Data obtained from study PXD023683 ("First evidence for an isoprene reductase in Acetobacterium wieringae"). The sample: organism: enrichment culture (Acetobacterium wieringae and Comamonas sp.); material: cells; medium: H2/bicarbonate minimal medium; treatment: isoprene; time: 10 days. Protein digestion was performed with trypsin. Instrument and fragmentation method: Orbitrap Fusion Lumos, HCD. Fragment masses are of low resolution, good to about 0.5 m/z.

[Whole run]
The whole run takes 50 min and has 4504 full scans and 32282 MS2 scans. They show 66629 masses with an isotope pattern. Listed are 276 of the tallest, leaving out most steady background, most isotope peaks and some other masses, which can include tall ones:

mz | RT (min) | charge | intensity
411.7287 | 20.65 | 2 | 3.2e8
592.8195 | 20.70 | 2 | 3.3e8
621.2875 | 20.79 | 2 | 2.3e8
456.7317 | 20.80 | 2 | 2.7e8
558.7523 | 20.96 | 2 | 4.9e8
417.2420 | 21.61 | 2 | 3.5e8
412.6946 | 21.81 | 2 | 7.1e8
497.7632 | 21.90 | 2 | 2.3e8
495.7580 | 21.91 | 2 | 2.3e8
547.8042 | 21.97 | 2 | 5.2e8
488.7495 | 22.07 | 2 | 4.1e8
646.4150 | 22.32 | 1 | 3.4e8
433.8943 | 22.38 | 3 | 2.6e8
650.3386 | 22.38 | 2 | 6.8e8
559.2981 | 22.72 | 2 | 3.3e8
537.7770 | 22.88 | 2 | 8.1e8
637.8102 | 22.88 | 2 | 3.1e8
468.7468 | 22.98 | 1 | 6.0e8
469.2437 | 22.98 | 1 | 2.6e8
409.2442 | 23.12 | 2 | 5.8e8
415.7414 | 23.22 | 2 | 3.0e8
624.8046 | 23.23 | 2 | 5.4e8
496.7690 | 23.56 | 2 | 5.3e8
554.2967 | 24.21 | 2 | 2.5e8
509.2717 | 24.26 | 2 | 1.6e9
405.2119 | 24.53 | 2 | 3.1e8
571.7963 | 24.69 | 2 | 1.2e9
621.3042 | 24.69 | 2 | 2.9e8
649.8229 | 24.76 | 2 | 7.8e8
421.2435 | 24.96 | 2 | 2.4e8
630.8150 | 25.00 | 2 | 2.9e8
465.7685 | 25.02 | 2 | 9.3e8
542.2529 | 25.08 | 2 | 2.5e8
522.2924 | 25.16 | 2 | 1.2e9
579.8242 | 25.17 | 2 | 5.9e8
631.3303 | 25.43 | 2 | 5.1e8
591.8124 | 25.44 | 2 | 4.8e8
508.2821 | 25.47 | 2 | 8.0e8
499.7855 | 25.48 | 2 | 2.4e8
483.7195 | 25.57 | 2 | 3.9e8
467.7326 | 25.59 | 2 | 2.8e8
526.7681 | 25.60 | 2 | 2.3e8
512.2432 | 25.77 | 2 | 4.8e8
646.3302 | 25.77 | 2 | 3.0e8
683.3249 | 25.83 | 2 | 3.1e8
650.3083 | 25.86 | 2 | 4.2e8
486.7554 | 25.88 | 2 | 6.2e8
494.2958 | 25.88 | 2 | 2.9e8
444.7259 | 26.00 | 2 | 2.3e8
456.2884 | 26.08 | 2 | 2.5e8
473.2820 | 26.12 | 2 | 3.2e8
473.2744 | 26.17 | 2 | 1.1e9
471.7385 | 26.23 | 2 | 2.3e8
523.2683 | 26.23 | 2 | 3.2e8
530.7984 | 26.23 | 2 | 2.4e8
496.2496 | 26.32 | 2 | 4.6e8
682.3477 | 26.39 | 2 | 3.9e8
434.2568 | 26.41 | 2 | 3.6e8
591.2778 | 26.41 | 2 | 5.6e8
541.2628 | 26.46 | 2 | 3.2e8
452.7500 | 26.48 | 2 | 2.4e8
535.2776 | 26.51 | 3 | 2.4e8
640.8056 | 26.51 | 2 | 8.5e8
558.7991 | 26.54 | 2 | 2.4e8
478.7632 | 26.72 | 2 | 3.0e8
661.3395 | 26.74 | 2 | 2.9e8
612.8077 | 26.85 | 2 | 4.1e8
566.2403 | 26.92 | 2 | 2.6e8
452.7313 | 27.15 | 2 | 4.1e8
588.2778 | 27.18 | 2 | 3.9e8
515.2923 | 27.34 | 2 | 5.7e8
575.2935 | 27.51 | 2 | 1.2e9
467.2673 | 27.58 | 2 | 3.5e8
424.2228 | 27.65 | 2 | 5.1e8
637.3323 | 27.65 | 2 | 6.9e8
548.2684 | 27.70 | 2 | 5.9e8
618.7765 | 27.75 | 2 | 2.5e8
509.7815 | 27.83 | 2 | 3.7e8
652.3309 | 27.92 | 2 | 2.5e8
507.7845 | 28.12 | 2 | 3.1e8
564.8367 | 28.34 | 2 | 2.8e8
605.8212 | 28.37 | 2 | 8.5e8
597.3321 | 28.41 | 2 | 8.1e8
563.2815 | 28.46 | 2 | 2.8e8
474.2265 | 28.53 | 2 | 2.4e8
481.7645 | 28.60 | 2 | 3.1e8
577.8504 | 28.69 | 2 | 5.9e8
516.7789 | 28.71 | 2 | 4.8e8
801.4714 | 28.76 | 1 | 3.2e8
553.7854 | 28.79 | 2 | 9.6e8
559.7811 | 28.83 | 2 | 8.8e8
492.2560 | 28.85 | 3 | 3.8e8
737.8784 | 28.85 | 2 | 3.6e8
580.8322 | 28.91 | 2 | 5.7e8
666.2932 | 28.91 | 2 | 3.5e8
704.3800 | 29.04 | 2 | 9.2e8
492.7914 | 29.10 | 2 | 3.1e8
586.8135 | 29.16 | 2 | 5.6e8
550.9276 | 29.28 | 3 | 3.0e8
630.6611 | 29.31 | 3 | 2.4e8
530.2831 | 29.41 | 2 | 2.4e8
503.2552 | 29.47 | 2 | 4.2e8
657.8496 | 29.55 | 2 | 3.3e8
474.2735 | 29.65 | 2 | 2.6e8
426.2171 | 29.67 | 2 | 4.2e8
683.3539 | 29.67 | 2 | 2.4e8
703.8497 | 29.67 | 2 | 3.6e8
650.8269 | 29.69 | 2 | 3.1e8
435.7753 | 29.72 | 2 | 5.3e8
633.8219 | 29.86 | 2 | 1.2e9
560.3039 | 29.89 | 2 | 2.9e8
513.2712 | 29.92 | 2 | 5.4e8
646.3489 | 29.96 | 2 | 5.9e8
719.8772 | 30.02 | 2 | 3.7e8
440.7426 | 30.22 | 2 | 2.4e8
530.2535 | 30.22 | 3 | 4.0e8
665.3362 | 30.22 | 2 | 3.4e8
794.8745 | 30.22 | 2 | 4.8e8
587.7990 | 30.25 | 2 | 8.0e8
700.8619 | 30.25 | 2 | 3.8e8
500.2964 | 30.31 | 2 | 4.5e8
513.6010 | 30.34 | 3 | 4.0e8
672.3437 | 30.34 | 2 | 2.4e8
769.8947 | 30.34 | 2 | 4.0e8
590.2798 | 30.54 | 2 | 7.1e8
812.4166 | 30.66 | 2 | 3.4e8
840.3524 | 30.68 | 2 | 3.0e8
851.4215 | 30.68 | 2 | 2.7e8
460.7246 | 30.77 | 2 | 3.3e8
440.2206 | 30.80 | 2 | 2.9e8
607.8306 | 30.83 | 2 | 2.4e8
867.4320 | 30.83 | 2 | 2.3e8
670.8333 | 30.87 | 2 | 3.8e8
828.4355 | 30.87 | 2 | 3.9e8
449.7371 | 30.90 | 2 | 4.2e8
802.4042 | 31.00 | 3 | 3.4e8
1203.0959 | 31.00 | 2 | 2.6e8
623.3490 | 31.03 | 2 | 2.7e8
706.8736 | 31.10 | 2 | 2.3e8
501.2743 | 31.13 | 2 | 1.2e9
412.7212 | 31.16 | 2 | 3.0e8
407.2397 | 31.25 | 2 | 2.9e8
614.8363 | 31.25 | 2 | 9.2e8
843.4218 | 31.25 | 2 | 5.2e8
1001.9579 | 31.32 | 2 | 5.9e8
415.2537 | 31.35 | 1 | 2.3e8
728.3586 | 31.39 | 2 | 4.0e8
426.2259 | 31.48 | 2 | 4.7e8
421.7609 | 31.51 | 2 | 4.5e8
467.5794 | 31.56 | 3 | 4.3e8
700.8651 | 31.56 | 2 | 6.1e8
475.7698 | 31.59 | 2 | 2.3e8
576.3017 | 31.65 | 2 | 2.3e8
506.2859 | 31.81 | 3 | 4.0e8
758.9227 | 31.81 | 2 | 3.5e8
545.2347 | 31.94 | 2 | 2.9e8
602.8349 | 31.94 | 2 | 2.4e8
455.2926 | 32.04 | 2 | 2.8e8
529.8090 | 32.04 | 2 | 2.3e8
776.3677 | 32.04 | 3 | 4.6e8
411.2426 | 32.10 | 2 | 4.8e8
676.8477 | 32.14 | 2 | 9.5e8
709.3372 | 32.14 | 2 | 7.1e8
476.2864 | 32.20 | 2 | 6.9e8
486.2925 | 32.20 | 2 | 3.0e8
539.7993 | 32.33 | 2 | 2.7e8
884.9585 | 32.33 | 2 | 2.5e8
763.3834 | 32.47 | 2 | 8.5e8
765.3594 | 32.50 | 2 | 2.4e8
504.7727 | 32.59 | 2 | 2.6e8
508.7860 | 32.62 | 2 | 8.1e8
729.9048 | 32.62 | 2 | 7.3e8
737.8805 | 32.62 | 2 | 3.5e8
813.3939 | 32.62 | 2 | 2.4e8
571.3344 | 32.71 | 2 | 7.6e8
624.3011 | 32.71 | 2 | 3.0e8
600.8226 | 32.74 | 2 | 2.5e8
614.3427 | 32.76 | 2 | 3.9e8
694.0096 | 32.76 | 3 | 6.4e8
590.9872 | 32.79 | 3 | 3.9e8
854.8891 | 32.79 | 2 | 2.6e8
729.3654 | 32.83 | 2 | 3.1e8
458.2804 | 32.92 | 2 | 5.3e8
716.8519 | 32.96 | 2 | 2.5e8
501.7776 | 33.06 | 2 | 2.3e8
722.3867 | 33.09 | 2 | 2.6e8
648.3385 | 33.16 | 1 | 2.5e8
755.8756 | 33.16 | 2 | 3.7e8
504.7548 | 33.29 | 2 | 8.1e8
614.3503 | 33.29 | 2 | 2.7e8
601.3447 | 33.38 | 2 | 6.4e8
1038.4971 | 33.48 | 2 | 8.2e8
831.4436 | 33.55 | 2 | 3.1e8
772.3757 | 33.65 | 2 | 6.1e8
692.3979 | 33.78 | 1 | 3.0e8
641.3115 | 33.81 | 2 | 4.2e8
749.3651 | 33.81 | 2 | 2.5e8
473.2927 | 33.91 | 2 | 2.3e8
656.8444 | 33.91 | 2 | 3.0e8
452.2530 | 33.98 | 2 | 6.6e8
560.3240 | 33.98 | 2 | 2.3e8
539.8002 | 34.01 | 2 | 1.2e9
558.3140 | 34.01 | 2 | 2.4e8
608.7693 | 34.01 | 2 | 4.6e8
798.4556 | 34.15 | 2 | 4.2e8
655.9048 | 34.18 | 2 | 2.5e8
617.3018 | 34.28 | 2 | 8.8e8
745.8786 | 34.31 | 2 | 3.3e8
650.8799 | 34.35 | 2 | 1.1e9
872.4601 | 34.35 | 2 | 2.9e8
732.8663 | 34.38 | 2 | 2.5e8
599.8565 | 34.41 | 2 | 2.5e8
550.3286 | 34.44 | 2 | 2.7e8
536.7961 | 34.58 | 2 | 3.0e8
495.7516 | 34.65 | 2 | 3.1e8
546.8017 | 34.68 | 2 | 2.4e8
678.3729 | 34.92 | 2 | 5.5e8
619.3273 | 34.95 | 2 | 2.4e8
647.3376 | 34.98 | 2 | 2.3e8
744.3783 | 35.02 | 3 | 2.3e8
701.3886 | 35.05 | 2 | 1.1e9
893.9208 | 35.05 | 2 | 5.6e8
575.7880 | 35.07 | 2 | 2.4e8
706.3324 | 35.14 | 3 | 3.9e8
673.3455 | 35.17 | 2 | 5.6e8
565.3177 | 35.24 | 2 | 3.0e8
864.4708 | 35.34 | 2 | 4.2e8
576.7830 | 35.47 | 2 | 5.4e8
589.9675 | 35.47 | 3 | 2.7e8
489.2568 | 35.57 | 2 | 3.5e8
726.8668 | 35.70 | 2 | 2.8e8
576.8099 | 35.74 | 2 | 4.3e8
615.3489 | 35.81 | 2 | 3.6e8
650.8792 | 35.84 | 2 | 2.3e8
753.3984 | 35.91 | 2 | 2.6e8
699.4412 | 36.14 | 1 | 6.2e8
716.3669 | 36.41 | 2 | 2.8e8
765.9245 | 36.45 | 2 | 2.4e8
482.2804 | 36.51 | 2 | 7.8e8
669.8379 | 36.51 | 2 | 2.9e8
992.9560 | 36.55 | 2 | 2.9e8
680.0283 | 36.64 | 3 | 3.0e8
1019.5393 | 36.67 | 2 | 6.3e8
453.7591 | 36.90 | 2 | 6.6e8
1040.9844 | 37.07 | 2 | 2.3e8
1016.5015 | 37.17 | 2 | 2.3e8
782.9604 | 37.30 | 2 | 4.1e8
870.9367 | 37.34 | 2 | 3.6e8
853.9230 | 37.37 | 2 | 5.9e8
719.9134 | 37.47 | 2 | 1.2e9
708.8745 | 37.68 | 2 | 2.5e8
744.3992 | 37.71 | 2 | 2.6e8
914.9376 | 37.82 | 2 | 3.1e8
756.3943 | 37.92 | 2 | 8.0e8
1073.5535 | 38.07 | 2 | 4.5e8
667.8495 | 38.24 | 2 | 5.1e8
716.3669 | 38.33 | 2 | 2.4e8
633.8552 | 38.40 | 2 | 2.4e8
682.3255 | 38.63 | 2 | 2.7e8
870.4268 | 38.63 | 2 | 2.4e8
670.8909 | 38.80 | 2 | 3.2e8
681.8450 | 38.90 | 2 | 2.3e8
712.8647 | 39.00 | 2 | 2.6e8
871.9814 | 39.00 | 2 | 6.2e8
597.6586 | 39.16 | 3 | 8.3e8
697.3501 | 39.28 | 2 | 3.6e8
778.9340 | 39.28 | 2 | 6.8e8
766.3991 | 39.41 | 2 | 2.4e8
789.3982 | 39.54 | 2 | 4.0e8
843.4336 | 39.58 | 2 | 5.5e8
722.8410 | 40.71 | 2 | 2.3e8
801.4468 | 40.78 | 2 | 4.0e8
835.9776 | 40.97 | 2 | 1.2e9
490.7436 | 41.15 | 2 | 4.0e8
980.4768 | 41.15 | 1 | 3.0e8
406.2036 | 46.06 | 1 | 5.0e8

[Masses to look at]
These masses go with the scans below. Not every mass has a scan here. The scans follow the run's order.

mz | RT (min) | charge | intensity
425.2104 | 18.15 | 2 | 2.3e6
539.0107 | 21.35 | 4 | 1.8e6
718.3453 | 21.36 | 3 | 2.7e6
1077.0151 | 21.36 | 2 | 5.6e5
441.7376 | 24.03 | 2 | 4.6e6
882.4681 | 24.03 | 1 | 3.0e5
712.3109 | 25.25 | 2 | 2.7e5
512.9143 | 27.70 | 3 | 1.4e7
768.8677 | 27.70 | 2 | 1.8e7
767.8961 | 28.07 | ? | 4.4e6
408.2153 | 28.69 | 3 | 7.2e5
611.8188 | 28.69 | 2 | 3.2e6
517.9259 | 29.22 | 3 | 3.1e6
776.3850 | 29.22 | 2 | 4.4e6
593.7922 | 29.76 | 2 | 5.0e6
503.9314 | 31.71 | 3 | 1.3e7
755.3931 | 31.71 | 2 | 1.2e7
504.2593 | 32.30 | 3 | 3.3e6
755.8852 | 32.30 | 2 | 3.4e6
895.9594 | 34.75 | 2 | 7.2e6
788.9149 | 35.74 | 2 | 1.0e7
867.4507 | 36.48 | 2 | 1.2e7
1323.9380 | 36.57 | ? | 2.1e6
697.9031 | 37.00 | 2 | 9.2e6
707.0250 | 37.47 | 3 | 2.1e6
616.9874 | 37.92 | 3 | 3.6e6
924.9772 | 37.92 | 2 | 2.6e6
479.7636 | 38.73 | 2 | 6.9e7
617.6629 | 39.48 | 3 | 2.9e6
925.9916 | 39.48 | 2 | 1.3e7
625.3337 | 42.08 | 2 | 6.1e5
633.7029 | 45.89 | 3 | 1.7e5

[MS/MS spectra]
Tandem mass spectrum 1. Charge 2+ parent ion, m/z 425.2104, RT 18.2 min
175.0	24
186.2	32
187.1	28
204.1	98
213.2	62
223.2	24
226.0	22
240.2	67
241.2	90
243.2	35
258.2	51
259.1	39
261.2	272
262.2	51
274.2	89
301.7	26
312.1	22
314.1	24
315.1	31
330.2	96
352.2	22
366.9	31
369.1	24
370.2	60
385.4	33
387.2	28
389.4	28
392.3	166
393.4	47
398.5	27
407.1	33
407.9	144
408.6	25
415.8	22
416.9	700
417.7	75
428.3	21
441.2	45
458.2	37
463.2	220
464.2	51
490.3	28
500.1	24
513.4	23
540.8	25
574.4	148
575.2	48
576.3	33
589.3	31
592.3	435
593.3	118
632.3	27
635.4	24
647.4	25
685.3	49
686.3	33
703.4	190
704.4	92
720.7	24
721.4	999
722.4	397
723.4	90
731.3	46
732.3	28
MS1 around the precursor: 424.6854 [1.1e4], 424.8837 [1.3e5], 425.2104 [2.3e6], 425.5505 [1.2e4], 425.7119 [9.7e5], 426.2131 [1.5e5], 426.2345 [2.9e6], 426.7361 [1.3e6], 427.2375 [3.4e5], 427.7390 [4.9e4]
What it could be:
* KEEAMGGK	0.99
Peak identities: 186.2 is y2-H2O, 204.1 is y2, 240.2 is b2-H2O, 241.2 is b2-NH3, 243.2 is y3-H2O, 258.2 is b2, 261.2 is y3, 369.1 is b3-H2O, 370.2 is b3-NH3, 387.2 is b3, 392.3 is y4, 393.4 is y4+i, 458.2 is b4, 463.2 is y5, 464.2 is y5+i, 574.4 is y6-H2O, 589.3 is b5, 592.3 is y6, 593.3 is y6+i, 685.3 is b7-H2O, 703.4 is b7, 721.4 is y7, 722.4 is y7+i

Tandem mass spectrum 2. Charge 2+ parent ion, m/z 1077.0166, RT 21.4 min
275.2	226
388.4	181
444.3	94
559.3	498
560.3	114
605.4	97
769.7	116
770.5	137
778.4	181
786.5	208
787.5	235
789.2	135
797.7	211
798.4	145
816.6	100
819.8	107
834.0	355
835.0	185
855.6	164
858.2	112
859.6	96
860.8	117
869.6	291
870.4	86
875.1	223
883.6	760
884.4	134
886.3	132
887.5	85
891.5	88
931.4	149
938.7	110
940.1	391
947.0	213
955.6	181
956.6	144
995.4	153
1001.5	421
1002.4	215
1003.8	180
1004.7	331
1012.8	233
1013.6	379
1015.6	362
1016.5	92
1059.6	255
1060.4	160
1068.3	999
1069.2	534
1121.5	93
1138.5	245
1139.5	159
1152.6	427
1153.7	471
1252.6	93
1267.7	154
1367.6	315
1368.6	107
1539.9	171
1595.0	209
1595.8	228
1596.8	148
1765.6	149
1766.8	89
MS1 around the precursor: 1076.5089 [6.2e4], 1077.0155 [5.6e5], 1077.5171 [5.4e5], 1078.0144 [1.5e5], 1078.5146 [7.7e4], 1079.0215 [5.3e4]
What it could be:
* KDEADGGNVDHGGDGNQVIKK	0.99
Peak identities: 275.2 is y2, 388.4 is y3, 444.3 is b4, 559.3 is b5, 560.3 is b5+i, 769.7 is y15^2 or b16^2, 786.5 is y7, 787.5 is b8, 834.0 is b17^2, 855.6 is y17^2, 883.6 is b18^2 or y8-H2O, 886.3 is b9, 887.5 is b9+i, 940.1 is b19^2, 955.6 is y19^2, 1001.5 is b10, 1002.4 is b10+i, 1015.6 is y10, 1016.5 is y10+i, 1068.3 is precursor-H2O^2, 1121.5 is b11-NH3, 1138.5 is b11, 1139.5 is b11+i, 1152.6 is y11, 1252.6 is b13, 1267.7 is y12, 1367.6 is b14, 1368.6 is b14+i, 1595.0 is y16, 1595.8 is y16+i

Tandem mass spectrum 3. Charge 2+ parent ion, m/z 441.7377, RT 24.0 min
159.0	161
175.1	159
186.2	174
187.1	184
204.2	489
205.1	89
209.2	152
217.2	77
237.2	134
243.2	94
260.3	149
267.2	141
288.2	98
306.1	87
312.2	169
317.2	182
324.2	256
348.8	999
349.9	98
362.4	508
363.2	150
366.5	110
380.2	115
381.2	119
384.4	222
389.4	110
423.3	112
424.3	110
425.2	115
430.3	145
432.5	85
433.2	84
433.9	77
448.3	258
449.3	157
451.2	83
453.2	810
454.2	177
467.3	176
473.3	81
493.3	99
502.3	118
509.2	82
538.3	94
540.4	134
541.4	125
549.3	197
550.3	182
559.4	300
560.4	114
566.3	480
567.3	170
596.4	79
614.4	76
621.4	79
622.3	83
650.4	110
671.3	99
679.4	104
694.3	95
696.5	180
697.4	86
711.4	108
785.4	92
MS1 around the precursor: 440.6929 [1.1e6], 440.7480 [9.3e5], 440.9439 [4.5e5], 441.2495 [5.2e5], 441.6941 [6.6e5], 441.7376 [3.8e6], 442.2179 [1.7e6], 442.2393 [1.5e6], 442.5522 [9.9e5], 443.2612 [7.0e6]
What it could be:
* DAHEIIGK	0.99
Peak identities: 159.0 is a2, 186.2 is y2-H2O, 187.1 is b2, 204.2 is y2, 306.1 is b3-H2O, 317.2 is y3, 324.2 is b3, 348.8 is y6^2, 384.4 is y7^2, 430.3 is y4, 453.2 is b4, 454.2 is b4+i, 559.4 is y5, 560.4 is y5+i, 566.3 is b5, 567.3 is b5+i, 679.4 is b6, 696.5 is y6, 697.4 is y6+i

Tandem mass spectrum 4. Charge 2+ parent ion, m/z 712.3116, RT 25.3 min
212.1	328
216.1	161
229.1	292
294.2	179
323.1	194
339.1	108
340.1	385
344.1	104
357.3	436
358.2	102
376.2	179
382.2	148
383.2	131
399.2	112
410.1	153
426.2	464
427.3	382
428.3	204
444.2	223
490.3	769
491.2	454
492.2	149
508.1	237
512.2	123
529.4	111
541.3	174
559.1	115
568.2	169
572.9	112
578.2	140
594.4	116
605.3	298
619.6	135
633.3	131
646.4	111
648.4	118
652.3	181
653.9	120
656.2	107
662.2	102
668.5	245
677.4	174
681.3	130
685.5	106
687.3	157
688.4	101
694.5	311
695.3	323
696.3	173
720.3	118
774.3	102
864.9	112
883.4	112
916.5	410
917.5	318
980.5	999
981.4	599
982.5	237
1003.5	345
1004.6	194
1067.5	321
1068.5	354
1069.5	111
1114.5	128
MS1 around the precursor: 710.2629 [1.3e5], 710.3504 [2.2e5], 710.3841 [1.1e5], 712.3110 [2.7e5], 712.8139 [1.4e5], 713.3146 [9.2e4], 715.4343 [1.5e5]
What it could be:
* NNQSPYDDPVM(+15.99)K	0.99
Peak identities: 212.1 is b2-NH3, 229.1 is b2, 294.2 is y2, 339.1 is b3-H2O, 340.1 is b3-NH3, 357.3 is b3, 358.2 is b3+i, 426.2 is b4-H2O, 444.2 is b4, 490.3 is y4, 541.3 is b5, 605.3 is y5, 687.3 is b6-NH3, 720.3 is y6, 883.4 is y7, 980.5 is y8, 981.4 is y8+i, 1067.5 is y9

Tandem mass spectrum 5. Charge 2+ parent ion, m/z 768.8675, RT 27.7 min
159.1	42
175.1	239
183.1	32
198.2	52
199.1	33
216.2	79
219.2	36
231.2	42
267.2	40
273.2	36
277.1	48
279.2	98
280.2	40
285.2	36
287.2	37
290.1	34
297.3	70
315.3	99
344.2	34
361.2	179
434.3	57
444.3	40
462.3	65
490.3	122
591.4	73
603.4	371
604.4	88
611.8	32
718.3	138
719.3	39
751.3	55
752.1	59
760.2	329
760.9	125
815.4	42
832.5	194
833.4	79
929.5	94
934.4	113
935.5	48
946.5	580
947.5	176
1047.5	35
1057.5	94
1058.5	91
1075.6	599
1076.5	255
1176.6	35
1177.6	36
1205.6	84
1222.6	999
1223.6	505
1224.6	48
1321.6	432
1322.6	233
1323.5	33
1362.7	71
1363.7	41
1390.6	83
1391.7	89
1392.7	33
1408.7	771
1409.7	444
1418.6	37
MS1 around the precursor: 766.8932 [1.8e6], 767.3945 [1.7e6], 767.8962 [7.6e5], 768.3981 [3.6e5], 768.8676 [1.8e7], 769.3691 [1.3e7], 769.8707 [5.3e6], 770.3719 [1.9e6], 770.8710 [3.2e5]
What it could be:
* KSVFENNDLEADR	0.99
Peak identities: 175.1 is y1, 198.2 is b2-H2O, 216.2 is b2, 273.2 is y2-NH3, 287.2 is a3, 290.1 is y2, 297.3 is b3-H2O, 315.3 is b3, 344.2 is y3-NH3, 361.2 is y3, 434.3 is a4, 444.3 is b4-H2O, 462.3 is b4, 490.3 is y4, 591.4 is b5, 603.4 is y5, 604.4 is y5+i, 611.8 is y10^2, 718.3 is y6, 719.3 is y6+i, 760.2 is precursor-H2O^2, 815.4 is y7-NH3, 832.5 is y7, 833.4 is y7+i, 929.5 is y8-NH3, 934.4 is b8, 935.5 is b8+i, 946.5 is y8, 947.5 is y8+i, 1047.5 is b9, 1057.5 is y9-H2O, 1075.6 is y9, 1076.5 is y9+i, 1176.6 is b10, 1205.6 is y10-NH3, 1222.6 is y10, 1223.6 is y10+i, 1321.6 is y11, 1322.6 is y11+i, 1362.7 is b12, 1363.7 is b12+i, 1390.6 is y12-H2O, 1391.7 is y12-NH3, 1392.7 is y12-NH3+i, 1408.7 is y12, 1409.7 is y12+i

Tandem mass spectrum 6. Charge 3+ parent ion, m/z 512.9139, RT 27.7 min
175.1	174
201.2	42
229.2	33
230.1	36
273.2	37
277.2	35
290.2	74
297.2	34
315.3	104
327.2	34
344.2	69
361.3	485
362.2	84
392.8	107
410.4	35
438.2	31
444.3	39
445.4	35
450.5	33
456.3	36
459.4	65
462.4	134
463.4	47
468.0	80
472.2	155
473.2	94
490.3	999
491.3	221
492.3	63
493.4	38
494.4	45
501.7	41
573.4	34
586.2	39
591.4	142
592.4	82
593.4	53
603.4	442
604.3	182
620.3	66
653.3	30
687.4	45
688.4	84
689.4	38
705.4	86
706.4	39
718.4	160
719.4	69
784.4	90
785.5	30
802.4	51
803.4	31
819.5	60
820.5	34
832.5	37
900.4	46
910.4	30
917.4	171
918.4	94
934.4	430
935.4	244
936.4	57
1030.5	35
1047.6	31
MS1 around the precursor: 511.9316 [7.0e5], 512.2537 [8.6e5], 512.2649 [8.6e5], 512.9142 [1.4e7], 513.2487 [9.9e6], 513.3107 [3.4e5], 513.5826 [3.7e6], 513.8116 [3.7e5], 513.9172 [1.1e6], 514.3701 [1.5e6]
The same neutral mass as scan 5, in a different charge state and at about the same time. The peaks in common include scan 5's b9, y1, y2, y3, y4, y5, y6 and y7.
What it could be:
* KSVFENNDLEADR	0.99
Peak identities: 175.1 is y1, 273.2 is y2-NH3, 290.2 is y2, 297.2 is b3-H2O, 315.3 is b3, 361.3 is y3, 362.2 is y3+i, 410.4 is b7^2, 444.3 is b4-H2O, 462.4 is b4, 463.4 is b4+i, 468.0 is b8^2, 472.2 is y4-H2O, 490.3 is y4, 491.3 is y4+i, 573.4 is b5-H2O, 591.4 is b5, 603.4 is y5, 604.3 is y5+i, 687.4 is b6-H2O, 688.4 is b6-NH3, 689.4 is b6-NH3+i, 705.4 is b6, 706.4 is b6+i, 718.4 is y6, 719.4 is y6+i, 802.4 is b7-NH3, 803.4 is b7-NH3+i, 819.5 is b7, 820.5 is b7+i, 832.5 is y7, 917.4 is b8-NH3, 918.4 is b8-NH3+i, 934.4 is b8, 935.4 is b8+i, 1047.6 is b9

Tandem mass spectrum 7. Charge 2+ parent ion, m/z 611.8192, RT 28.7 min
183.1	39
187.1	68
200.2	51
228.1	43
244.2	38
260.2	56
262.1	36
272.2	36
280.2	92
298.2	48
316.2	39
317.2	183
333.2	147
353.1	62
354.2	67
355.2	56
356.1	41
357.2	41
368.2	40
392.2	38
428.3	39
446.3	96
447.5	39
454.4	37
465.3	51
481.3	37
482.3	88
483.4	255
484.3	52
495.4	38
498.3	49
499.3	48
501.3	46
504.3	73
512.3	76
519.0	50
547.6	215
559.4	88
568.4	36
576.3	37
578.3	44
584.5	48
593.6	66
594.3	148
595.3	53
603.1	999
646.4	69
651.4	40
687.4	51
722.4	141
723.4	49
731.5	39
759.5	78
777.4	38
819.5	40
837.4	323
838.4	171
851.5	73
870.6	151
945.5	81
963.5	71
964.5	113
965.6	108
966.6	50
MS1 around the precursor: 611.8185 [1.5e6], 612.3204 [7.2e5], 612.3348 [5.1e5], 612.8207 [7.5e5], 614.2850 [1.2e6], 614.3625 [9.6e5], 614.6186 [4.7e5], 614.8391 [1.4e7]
What it could be:
* EGAKDYIEGIK	0.99
Peak identities: 187.1 is b2, 260.2 is y2, 280.2 is y5^2, 317.2 is y3, 368.2 is b4-H2O, 428.3 is y4-H2O, 446.3 is y4, 447.5 is y4+i, 482.3 is b9^2, 483.4 is y8^2 or b5-H2O, 501.3 is b5, 547.6 is y10^2, 559.4 is y5, 603.1 is precursor-H2O^2, 646.4 is b6-H2O, 722.4 is y6, 723.4 is y6+i, 759.5 is b7-H2O, 777.4 is b7, 819.5 is y7-H2O, 837.4 is y7, 838.4 is y7+i, 945.5 is b9-H2O, 963.5 is b9, 965.6 is y8, 966.6 is y8+i

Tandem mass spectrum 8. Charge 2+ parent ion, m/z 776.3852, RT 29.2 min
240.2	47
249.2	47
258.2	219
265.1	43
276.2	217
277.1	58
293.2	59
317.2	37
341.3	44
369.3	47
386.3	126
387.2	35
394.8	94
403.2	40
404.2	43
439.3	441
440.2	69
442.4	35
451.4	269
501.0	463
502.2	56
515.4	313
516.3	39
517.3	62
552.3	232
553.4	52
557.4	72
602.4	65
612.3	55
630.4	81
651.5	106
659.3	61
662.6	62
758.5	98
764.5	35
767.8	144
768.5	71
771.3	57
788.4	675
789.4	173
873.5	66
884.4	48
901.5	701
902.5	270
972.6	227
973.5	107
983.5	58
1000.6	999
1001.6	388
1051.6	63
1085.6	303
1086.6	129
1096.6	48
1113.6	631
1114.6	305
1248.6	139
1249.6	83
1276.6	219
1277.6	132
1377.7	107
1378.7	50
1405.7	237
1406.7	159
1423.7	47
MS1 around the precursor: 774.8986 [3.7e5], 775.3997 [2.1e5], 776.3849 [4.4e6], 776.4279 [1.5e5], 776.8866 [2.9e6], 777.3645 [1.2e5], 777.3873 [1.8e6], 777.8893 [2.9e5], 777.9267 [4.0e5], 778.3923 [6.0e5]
What it could be:
* RNDDSAEIVIYEK	0.99
Peak identities: 258.2 is y2-H2O, 276.2 is y2, 369.3 is b3-NH3, 386.3 is b3, 387.2 is b3+i, 394.8 is b7^2, 439.3 is y3, 440.2 is y3+i, 451.4 is b8^2, 501.0 is b9^2, 552.3 is y4, 553.4 is y4+i, 557.4 is b10^2, 651.5 is y5, 659.3 is b6, 764.5 is y6, 767.8 is precursor-H2O^2, 771.3 is b7-NH3, 788.4 is b7, 789.4 is b7+i, 873.5 is a8, 884.4 is b8-NH3, 901.5 is b8, 902.5 is b8+i, 972.6 is a9, 983.5 is b9-NH3, 1000.6 is b9, 1001.6 is b9+i, 1051.6 is y9, 1085.6 is a10, 1096.6 is b10-NH3, 1113.6 is b10, 1114.6 is b10+i, 1248.6 is a11, 1276.6 is b11, 1277.6 is b11+i, 1377.7 is y12-H2O or a12, 1405.7 is b12, 1406.7 is b12+i

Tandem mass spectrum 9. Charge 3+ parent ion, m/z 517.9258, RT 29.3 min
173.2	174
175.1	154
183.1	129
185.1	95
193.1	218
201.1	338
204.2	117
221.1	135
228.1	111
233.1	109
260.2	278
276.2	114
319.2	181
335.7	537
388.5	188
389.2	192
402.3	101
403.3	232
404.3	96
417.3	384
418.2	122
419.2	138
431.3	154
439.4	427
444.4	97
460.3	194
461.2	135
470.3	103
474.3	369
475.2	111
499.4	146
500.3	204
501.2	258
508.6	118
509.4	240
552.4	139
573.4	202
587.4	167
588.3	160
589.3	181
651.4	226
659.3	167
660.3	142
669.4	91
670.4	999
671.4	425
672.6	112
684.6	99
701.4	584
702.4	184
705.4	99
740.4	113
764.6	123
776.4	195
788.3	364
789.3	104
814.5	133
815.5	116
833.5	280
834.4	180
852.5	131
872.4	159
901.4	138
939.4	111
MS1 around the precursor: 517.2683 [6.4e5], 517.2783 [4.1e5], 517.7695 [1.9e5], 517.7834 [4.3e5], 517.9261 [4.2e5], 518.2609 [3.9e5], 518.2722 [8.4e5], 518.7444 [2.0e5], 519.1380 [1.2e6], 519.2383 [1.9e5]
Same neutral mass as scan 8, in a different charge state and at about the same time. The peaks in common include scan 8's b6, b7, b8, y2, y3, y4, y5 and y6.
What it could be:
* RNDDSAEIVIYEK	0.99
Peak identities: 276.2 is y2, 439.4 is y3, 501.2 is b4, 552.4 is y4, 651.4 is y5, 659.3 is b6, 764.6 is y6, 788.3 is b7, 789.3 is b7+i, 901.4 is b8

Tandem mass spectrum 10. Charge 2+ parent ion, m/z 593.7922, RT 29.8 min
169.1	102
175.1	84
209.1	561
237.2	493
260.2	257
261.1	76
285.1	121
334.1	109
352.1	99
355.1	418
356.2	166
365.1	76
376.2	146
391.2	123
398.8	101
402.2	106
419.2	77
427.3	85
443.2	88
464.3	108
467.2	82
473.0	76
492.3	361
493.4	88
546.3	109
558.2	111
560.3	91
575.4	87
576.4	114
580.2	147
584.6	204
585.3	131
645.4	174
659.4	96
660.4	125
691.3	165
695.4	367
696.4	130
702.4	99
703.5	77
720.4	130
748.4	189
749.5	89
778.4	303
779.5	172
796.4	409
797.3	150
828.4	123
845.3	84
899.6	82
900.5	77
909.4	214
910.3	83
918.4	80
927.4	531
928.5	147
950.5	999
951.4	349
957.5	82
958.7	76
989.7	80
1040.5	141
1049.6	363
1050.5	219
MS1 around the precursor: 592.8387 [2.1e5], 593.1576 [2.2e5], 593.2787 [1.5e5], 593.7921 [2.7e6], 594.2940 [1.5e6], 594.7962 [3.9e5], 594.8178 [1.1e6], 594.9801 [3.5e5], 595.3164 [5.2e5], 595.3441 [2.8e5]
What it could be:
* HVDDLDTMIK	0.99
Peak identities: 209.1 is a2, 237.2 is b2, 260.2 is y2, 334.1 is b3-H2O, 391.2 is y3, 467.2 is b4, 492.3 is y4, 493.4 is y4+i, 580.2 is b5, 695.4 is b6, 696.4 is b6+i, 702.4 is y6-H2O, 720.4 is y6, 778.4 is b7-H2O, 779.5 is b7-H2O+i, 796.4 is b7, 797.3 is b7+i, 909.4 is b8-H2O, 910.3 is b8-H2O+i, 927.4 is b8, 928.5 is b8+i, 950.5 is y8, 951.4 is y8+i, 1040.5 is b9, 1049.6 is y9, 1050.5 is y9+i

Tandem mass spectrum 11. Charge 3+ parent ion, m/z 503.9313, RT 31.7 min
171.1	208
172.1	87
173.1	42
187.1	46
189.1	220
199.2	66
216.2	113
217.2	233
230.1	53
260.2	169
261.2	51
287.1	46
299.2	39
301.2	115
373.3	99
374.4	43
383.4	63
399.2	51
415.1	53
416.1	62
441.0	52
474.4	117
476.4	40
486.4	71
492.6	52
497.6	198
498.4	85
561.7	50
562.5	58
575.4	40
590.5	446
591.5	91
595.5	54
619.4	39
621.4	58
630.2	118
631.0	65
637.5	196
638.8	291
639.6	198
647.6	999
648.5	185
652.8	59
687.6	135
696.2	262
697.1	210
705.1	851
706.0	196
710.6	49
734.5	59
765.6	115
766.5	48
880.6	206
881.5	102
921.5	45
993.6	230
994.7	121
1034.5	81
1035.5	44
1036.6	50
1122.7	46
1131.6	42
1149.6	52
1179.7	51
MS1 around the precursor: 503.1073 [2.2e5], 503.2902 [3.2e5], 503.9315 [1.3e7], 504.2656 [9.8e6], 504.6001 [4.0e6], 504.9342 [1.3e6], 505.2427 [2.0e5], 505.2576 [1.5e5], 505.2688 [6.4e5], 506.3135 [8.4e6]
What it could be:
* TDNGELDKYTLLK	0.99
Peak identities: 189.1 is a2, 199.2 is b2-H2O, 217.2 is b2, 260.2 is y2, 373.3 is y3 or b7^2, 383.4 is y6^2, 441.0 is y7^2, 474.4 is y4, 497.6 is y8^2, 590.5 is y10^2, 619.4 is y5-H2O, 630.2 is b6, 637.5 is y5, 647.6 is y11^2, 705.1 is y12^2, 765.6 is y6, 766.5 is y6+i, 880.6 is y7, 881.5 is y7+i, 993.6 is y8, 994.7 is y8+i, 1036.6 is b9, 1122.7 is y9, 1179.7 is y10

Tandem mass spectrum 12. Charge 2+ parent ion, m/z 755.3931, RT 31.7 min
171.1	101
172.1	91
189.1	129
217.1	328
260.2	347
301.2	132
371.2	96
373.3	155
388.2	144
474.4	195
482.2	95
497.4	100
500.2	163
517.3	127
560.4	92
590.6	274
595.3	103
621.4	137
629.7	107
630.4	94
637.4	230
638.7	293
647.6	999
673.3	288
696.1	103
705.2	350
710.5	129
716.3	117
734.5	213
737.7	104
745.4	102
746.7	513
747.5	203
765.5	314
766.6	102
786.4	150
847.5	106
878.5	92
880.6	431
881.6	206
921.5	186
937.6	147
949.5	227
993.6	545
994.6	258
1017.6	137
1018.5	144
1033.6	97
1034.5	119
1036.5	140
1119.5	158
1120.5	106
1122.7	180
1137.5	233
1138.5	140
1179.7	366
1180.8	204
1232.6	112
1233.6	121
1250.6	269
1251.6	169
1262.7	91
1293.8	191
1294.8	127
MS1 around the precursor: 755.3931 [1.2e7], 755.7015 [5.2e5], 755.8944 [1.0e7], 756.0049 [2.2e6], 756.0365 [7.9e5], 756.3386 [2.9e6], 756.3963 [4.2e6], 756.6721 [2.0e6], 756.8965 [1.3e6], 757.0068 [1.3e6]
The same neutral mass as scan 11, in a different charge state and at about the same time. The peaks in common include that scan's y7, y8, y8^2, y9, y10, y10^2, y11^2 and y12^2.
What it could be:
* TDNGELDKYTLLK	0.99
Peak identities: 189.1 is a2, 217.1 is b2, 260.2 is y2, 371.2 is b4-NH3, 373.3 is y3, 388.2 is b4, 474.4 is y4, 497.4 is y8^2, 500.2 is b5-NH3, 517.3 is b5, 590.6 is y10^2, 630.4 is b6, 637.4 is y5, 647.6 is y11^2, 705.2 is y12^2, 745.4 is b7, 746.7 is precursor-H2O^2, 765.5 is y6, 766.6 is y6+i, 880.6 is y7, 881.6 is y7+i, 993.6 is y8, 994.6 is y8+i, 1018.5 is b9-H2O, 1036.5 is b9, 1119.5 is b10-H2O, 1122.7 is y9, 1137.5 is b10, 1138.5 is b10+i, 1179.7 is y10, 1180.8 is y10+i, 1232.6 is b11-H2O, 1233.6 is b11-NH3, 1250.6 is b11, 1251.6 is b11+i, 1293.8 is y11, 1294.8 is y11+i

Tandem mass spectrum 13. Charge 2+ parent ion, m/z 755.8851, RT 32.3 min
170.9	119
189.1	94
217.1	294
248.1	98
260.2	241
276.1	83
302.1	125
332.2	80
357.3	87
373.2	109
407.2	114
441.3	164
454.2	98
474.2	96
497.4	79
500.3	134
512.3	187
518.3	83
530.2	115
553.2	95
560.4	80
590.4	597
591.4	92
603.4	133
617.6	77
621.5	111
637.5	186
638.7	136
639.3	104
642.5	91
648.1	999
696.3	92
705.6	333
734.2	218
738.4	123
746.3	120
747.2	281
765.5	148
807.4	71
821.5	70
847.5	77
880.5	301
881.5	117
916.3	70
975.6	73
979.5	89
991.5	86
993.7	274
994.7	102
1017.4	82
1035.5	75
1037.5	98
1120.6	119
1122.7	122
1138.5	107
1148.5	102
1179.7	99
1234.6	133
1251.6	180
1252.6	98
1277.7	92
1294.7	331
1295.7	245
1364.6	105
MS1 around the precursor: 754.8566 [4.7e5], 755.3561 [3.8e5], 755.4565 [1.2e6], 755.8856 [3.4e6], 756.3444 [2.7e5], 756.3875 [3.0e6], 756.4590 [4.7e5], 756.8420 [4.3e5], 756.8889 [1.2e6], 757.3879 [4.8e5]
Relative to scan 11, the neutral mass is about 0.98 Da heavier. The peaks in common include scan 11's y7, y8, y8^2, y9, y10, y10^2, y11^2 and y12^2.
What it could be:
* TDN(+0.98)GELDKYTLLK	0.99
Peak identities: 189.1 is a2, 217.1 is b2, 260.2 is y2, 332.2 is b3, 373.2 is y3, 497.4 is y8^2, 518.3 is b5, 590.4 is y10^2, 637.5 is y5, 648.1 is y11^2, 705.6 is y12^2, 746.3 is b7, 765.5 is y6, 880.5 is y7, 881.5 is y7+i, 975.6 is y8-H2O, 993.7 is y8, 994.7 is y8+i, 1037.5 is b9, 1120.6 is b10-H2O, 1122.7 is y9, 1138.5 is b10, 1179.7 is y10, 1234.6 is b11-NH3, 1251.6 is b11, 1252.6 is b11+i, 1277.7 is y11-NH3, 1294.7 is y11, 1295.7 is y11+i, 1364.6 is b12

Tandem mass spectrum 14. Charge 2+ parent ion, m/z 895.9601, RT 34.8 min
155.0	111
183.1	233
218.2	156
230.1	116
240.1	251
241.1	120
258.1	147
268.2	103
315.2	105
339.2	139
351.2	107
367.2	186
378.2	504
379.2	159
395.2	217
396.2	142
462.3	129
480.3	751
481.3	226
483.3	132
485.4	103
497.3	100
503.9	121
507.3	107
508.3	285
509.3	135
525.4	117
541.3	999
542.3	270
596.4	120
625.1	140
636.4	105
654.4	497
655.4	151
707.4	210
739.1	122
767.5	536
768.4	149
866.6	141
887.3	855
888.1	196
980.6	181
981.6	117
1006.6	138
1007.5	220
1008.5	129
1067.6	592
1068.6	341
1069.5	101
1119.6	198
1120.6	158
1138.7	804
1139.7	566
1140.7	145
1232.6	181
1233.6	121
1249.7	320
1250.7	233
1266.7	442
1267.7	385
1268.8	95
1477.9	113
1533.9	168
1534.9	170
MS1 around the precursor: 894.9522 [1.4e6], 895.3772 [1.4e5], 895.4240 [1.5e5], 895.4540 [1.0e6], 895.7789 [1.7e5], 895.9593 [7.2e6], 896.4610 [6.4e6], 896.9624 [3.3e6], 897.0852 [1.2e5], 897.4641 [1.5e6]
What it could be:
* QEGPIQASNVLIYC(+57.02)AK	0.99
Peak identities: 218.2 is y2, 230.1 is a2, 240.1 is b2-H2O, 258.1 is b2, 315.2 is b3, 378.2 is y3, 379.2 is y3+i, 395.2 is b4-NH3, 497.3 is a5, 507.3 is b5-H2O, 508.3 is b5-NH3, 525.4 is b5, 541.3 is y4, 542.3 is y4+i, 636.4 is b6-NH3 or y5-H2O, 654.4 is y5, 655.4 is y5+i, 707.4 is b7-NH3, 739.1 is y13^2, 767.5 is y6, 768.4 is y6+i, 866.6 is y7, 887.3 is precursor-H2O^2, 980.6 is y8, 981.6 is y8+i, 1006.6 is b10-H2O, 1007.5 is b10-NH3, 1008.5 is b10-NH3+i, 1067.6 is y9, 1068.6 is y9+i, 1119.6 is b11-H2O, 1138.7 is y10, 1139.7 is y10+i, 1232.6 is b12-H2O, 1233.6 is b12-H2O+i, 1249.7 is y11-NH3, 1266.7 is y11, 1267.7 is y11+i, 1533.9 is y14, 1534.9 is y14+i

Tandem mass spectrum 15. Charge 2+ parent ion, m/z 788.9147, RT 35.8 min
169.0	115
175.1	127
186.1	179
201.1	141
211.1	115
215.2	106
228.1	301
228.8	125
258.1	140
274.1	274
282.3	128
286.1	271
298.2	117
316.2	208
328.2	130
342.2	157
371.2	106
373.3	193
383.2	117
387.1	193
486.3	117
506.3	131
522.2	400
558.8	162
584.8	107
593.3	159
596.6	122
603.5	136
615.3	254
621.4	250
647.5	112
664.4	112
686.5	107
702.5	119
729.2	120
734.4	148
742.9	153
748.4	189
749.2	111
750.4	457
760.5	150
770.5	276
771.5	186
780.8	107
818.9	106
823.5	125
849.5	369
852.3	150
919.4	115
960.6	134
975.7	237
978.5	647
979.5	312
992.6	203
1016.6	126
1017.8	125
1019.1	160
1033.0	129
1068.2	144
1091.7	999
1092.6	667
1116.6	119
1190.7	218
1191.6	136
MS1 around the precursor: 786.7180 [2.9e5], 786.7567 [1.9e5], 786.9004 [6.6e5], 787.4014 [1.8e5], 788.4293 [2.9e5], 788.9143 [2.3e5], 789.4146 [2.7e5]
What it could be:
* ISDAVLEVEVPSYR	0.99
Peak identities: 175.1 is y1, 201.1 is b2, 298.2 is b3-H2O, 316.2 is b3, 387.1 is b4, 486.3 is b5, 522.2 is y4, 621.4 is y5, 750.4 is y6, 849.5 is y7, 978.5 is y8, 979.5 is y8+i, 1091.7 is y9, 1092.6 is y9+i, 1190.7 is y10, 1191.6 is y10+i

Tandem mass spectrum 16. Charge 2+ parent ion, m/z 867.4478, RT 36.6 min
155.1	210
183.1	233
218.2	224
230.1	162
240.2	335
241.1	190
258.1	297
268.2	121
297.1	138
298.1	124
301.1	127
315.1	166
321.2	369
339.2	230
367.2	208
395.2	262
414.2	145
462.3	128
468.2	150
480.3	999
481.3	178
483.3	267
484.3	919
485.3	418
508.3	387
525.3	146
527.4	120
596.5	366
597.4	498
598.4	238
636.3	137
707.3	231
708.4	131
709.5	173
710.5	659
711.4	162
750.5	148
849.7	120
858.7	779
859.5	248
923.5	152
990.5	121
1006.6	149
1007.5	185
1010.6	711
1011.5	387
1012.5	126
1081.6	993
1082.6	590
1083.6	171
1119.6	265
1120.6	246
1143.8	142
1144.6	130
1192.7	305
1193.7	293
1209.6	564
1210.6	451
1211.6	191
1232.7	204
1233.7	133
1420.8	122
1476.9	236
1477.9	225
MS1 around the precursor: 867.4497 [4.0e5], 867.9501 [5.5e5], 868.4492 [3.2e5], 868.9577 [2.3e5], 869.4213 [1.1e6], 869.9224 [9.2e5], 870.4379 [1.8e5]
Against scan 14, this peptide measures about 57.02 Da lighter. Recurring here: scan 14's b2, b3, b5 and y2. Shifted by that mass: that scan's y3 to 321.2, y4 to 484.3, y5 to 597.4, y6 to 710.5, y8 to 923.5.
What it could be:
* QEGPIQASNVLIYCAK	0.99
Peak identities: 218.2 is y2, 230.1 is a2, 240.2 is b2-H2O, 258.1 is b2, 297.1 is b3-H2O, 315.1 is b3, 321.2 is y3, 395.2 is b4-NH3, 462.3 is y8^2, 484.3 is y4, 508.3 is b5-NH3, 525.3 is b5, 597.4 is y5, 598.4 is y5+i, 636.3 is b6-NH3, 707.3 is b7-NH3, 708.4 is b7-NH3+i, 710.5 is y6, 711.4 is y6+i, 858.7 is precursor-H2O^2, 923.5 is y8, 1006.6 is b10-H2O, 1007.5 is b10-NH3, 1010.6 is y9, 1011.5 is y9+i, 1081.6 is y10, 1082.6 is y10+i, 1119.6 is b11-H2O, 1192.7 is y11-NH3, 1209.6 is y11, 1210.6 is y11+i, 1232.7 is b12-H2O, 1476.9 is y14, 1477.9 is y14+i

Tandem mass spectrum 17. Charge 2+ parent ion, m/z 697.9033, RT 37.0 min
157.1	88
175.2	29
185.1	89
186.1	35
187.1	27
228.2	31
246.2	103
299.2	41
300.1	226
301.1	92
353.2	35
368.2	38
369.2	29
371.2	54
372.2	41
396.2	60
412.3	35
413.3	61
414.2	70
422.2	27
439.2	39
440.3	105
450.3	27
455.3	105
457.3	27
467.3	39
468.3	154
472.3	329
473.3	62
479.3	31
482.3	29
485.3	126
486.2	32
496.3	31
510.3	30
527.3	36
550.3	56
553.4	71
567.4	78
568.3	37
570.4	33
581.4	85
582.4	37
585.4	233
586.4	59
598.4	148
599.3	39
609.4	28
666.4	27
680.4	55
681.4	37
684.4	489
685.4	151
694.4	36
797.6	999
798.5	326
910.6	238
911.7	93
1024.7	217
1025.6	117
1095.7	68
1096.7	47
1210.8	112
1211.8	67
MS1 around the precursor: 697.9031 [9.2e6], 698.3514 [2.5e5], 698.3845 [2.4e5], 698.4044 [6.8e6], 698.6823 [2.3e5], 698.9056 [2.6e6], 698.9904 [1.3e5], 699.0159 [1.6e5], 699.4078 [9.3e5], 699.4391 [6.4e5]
What it could be:
* ALDANIIVIPEAR	0.99
Peak identities: 157.1 is y1-H2O or a2, 175.2 is y1, 185.1 is b2, 228.2 is y2-H2O, 246.2 is y2, 300.1 is b3, 353.2 is b4-H2O, 371.2 is b4, 455.3 is y4-NH3, 457.3 is a5, 467.3 is b5-H2O, 468.3 is b5-NH3, 472.3 is y4, 473.3 is y4+i, 485.3 is b5, 486.2 is b5+i, 567.4 is y5-H2O, 570.4 is a6, 581.4 is b6-NH3, 582.4 is b6-NH3+i, 585.4 is y5, 586.4 is y5+i, 598.4 is b6, 599.3 is b6+i, 666.4 is y6-H2O, 684.4 is y6, 685.4 is y6+i, 694.4 is b7-NH3, 797.6 is y7, 798.5 is y7+i, 910.6 is y8, 911.7 is y8+i, 1024.7 is y9, 1025.6 is y9+i, 1095.7 is y10, 1096.7 is y10+i, 1210.8 is y11, 1211.8 is y11+i

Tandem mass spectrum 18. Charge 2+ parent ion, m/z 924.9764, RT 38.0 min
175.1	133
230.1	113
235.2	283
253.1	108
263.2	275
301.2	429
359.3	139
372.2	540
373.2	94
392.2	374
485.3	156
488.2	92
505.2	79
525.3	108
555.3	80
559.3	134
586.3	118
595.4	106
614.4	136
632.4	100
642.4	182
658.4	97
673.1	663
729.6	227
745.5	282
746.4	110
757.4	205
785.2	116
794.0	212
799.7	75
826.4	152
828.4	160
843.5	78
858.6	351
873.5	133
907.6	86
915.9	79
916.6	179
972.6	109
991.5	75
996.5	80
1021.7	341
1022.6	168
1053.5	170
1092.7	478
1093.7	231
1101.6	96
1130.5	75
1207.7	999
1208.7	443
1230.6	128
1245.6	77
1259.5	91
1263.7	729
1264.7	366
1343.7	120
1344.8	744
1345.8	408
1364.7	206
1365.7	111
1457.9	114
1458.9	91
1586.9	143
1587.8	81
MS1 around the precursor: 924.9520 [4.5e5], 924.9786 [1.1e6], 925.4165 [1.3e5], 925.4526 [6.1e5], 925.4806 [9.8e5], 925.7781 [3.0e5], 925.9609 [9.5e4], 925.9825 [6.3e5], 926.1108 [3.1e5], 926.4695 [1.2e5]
What it could be:
* YVELHDAYLSVAEALR	0.99
Peak identities: 175.1 is y1, 235.2 is a2, 263.2 is b2, 359.3 is y3, 392.2 is b3, 488.2 is y4, 505.2 is b4, 559.3 is y5, 595.4 is y11-H2O^2, 614.4 is a5, 642.4 is b5, 658.4 is y6, 673.1 is y12^2, 729.6 is y13^2 or a6, 745.5 is y7, 746.4 is y7+i, 757.4 is b6, 794.0 is y14^2, 828.4 is b7, 843.5 is y15^2, 858.6 is y8, 915.9 is precursor-H2O^2, 991.5 is b8, 1021.7 is y9, 1022.6 is y9+i, 1092.7 is y10, 1093.7 is y10+i, 1207.7 is y11, 1208.7 is y11+i, 1343.7 is b12-H2O, 1344.8 is y12, 1345.8 is y12+i, 1457.9 is y13, 1458.9 is y13+i, 1586.9 is y14, 1587.8 is y14+i

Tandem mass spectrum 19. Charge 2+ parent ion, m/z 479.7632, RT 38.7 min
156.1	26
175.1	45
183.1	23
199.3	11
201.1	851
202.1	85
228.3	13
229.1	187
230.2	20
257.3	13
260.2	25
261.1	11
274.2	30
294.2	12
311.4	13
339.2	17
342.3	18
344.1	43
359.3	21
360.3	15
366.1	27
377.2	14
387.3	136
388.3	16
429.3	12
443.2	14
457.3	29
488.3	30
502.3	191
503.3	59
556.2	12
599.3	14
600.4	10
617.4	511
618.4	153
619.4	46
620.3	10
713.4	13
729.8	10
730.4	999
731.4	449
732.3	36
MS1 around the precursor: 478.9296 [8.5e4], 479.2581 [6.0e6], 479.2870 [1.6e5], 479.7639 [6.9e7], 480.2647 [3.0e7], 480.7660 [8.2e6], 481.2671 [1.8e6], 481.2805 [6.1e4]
What it could be:
* DILDDLVR	0.99
Peak identities: 175.1 is y1, 201.1 is a2, 229.1 is b2, 274.2 is y2, 387.3 is y3, 388.3 is y3+i, 457.3 is b4, 502.3 is y4, 503.3 is y4+i, 617.4 is y5, 618.4 is y5+i, 730.4 is y6, 731.4 is y6+i

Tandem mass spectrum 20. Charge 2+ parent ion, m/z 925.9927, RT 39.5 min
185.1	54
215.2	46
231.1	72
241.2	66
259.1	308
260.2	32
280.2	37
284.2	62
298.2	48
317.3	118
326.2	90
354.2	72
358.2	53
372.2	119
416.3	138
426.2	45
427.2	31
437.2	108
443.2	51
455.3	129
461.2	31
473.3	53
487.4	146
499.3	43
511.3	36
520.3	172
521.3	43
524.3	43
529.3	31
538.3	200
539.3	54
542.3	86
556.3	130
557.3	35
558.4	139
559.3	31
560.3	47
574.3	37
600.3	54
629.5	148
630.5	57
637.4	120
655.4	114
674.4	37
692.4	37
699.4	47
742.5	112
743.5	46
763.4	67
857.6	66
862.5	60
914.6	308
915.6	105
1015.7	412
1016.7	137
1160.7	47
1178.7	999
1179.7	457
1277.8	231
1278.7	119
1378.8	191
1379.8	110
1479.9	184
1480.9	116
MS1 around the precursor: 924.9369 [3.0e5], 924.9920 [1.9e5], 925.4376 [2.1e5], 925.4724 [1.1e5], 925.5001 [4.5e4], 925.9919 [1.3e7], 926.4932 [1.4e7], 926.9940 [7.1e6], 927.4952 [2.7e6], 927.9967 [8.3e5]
What it could be:
* EEITTVYTGDIAAAVGLK	0.99
Peak identities: 231.1 is a2, 241.2 is b2-H2O, 259.1 is b2, 317.3 is y3, 354.2 is b3-H2O, 372.2 is b3, 416.3 is y4, 455.3 is b4-H2O, 473.3 is b4, 487.4 is y5, 499.3 is y11-H2O^2, 556.3 is b5-H2O, 558.4 is y6, 559.3 is y6+i, 574.3 is b5, 629.5 is y7, 630.5 is y7+i, 655.4 is b6-H2O, 742.5 is y8, 743.5 is y8+i, 857.6 is y9, 914.6 is y10, 915.6 is y10+i, 1015.7 is y11, 1016.7 is y11+i, 1160.7 is y12-H2O, 1178.7 is y12, 1179.7 is y12+i, 1277.8 is y13, 1278.7 is y13+i, 1378.8 is y14, 1379.8 is y14+i, 1479.9 is y15, 1480.9 is y15+i

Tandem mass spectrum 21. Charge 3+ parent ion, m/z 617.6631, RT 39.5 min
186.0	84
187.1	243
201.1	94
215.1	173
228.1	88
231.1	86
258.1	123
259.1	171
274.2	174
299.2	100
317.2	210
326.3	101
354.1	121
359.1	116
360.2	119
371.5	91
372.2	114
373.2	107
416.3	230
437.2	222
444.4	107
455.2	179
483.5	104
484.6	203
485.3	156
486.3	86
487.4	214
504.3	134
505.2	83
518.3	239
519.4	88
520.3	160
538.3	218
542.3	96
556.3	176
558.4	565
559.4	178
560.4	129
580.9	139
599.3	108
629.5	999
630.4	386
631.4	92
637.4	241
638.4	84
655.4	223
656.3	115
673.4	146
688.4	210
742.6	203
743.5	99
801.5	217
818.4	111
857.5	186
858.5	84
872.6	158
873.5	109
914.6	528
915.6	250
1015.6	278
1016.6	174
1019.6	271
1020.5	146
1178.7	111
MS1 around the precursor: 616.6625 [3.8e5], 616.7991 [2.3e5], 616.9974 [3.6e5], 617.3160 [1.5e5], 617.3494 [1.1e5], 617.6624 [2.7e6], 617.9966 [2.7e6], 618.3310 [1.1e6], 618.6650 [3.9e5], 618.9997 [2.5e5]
The same neutral mass as scan 20, at another charge and at about the same time. Shared peaks include that scan's y5, y6, y7, y8, y9, y10, y11 and y12.
What it could be:
* EEITTVYTGDIAAAVGLK	0.99
Peak identities: 231.1 is a2, 259.1 is b2, 299.2 is y3-H2O, 317.2 is y3, 372.2 is b3, 416.3 is y4, 455.2 is b4-H2O, 487.4 is y5, 556.3 is b5-H2O, 558.4 is y6, 559.4 is y6+i, 629.5 is y7, 630.4 is y7+i, 655.4 is b6-H2O, 656.3 is b6-H2O+i, 673.4 is b6, 742.6 is y8, 743.5 is y8+i, 818.4 is b7-H2O, 857.5 is y9, 858.5 is y9+i, 914.6 is y10, 915.6 is y10+i, 1015.6 is y11, 1016.6 is y11+i, 1178.7 is y12

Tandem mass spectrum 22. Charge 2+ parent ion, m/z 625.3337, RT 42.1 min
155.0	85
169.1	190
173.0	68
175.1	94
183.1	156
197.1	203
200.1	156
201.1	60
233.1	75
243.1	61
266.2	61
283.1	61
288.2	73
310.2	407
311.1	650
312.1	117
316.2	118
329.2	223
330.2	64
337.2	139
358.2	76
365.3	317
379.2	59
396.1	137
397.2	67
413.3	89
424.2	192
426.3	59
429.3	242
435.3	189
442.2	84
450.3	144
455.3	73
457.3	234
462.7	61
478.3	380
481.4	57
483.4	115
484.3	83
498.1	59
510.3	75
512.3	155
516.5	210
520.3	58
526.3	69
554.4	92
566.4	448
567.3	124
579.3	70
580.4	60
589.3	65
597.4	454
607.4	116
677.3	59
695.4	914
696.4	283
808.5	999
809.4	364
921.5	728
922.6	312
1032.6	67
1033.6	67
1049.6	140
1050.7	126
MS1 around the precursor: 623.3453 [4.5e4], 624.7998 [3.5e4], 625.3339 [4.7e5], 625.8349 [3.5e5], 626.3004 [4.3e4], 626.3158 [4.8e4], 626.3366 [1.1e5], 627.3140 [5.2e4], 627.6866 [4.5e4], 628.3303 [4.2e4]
What it could be:
* EAQLLEMFIR	0.99
Peak identities: 173.0 is a2, 175.1 is y1, 183.1 is b2-H2O, 201.1 is b2, 288.2 is y2, 311.1 is b3-H2O, 329.2 is b3, 424.2 is b4-H2O, 435.3 is y3, 442.2 is b4, 516.5 is y8-H2O^2, 566.4 is y4, 567.3 is y4+i, 677.3 is y5-H2O, 695.4 is y5, 696.4 is y5+i, 808.5 is y6, 809.4 is y6+i, 921.5 is y7, 922.6 is y7+i, 1032.6 is y8-NH3, 1049.6 is y8

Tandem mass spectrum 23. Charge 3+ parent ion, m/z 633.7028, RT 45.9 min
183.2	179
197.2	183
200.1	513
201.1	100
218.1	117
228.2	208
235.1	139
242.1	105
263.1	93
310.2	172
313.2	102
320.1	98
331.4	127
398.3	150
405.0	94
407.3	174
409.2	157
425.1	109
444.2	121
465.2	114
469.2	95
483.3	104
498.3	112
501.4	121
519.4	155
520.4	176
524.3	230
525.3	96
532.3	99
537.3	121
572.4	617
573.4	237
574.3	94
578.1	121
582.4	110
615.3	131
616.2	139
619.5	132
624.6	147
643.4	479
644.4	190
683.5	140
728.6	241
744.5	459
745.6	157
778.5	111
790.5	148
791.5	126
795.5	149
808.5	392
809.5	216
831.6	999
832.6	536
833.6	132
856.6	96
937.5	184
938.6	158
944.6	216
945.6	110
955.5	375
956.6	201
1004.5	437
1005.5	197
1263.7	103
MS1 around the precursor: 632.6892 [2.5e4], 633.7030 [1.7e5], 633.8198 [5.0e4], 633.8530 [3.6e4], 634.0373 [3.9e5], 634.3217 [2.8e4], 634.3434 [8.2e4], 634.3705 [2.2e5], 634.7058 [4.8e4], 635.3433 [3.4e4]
What it could be:
* QVPVLVDGFISTAGALIAK	0.99
Peak identities: 200.1 is a2 or y2-H2O, 218.1 is y2, 228.2 is b2, 313.2 is y3-H2O, 331.4 is y3, 407.3 is y9-H2O^2 or b4-NH3, 444.2 is y4, 519.4 is b5-H2O, 537.3 is b5, 572.4 is y6, 573.4 is y6+i, 619.5 is b6-NH3, 643.4 is y7, 644.4 is y7+i, 728.6 is b15^2, 744.5 is y8, 745.6 is y8+i, 790.5 is b8-H2O, 808.5 is b8, 809.5 is b8+i, 831.6 is y9, 832.6 is y9+i, 937.5 is b9-H2O, 944.6 is y10, 945.6 is y10+i, 955.5 is b9, 956.6 is b9+i, 1263.7 is y13

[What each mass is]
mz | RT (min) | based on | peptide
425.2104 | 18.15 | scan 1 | KEEAMGGK
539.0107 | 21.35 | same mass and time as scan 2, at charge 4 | KDEADGGNVDHGGDGNQVIKK
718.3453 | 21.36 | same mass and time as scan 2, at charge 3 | KDEADGGNVDHGGDGNQVIKK
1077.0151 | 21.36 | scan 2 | KDEADGGNVDHGGDGNQVIKK
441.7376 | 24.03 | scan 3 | DAHEIIGK
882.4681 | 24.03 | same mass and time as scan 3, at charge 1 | DAHEIIGK
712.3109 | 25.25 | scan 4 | NNQSPYDDPVM(+15.99)K
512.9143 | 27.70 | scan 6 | KSVFENNDLEADR
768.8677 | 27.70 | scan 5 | KSVFENNDLEADR
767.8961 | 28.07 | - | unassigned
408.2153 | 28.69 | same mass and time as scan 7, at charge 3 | EGAKDYIEGIK
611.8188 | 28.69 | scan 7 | EGAKDYIEGIK
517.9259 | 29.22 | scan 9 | RNDDSAEIVIYEK
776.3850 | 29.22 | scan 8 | RNDDSAEIVIYEK
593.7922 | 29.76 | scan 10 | HVDDLDTMIK
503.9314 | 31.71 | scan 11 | TDNGELDKYTLLK
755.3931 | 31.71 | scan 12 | TDNGELDKYTLLK
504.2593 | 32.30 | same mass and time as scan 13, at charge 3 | TDN(+0.98)GELDKYTLLK
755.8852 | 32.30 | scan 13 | TDN(+0.98)GELDKYTLLK
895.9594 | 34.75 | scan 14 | QEGPIQASNVLIYC(+57.02)AK
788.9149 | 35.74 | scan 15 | ISDAVLEVEVPSYR
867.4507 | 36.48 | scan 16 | QEGPIQASNVLIYCAK
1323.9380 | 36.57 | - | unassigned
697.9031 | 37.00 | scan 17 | ALDANIIVIPEAR
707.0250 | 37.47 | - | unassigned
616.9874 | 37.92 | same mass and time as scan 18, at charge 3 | YVELHDAYLSVAEALR
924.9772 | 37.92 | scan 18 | YVELHDAYLSVAEALR
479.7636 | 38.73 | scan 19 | DILDDLVR
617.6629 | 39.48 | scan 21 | EEITTVYTGDIAAAVGLK
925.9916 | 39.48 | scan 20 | EEITTVYTGDIAAAVGLK
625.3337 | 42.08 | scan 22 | EAQLLEMFIR
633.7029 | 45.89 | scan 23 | QVPVLVDGFISTAGALIAK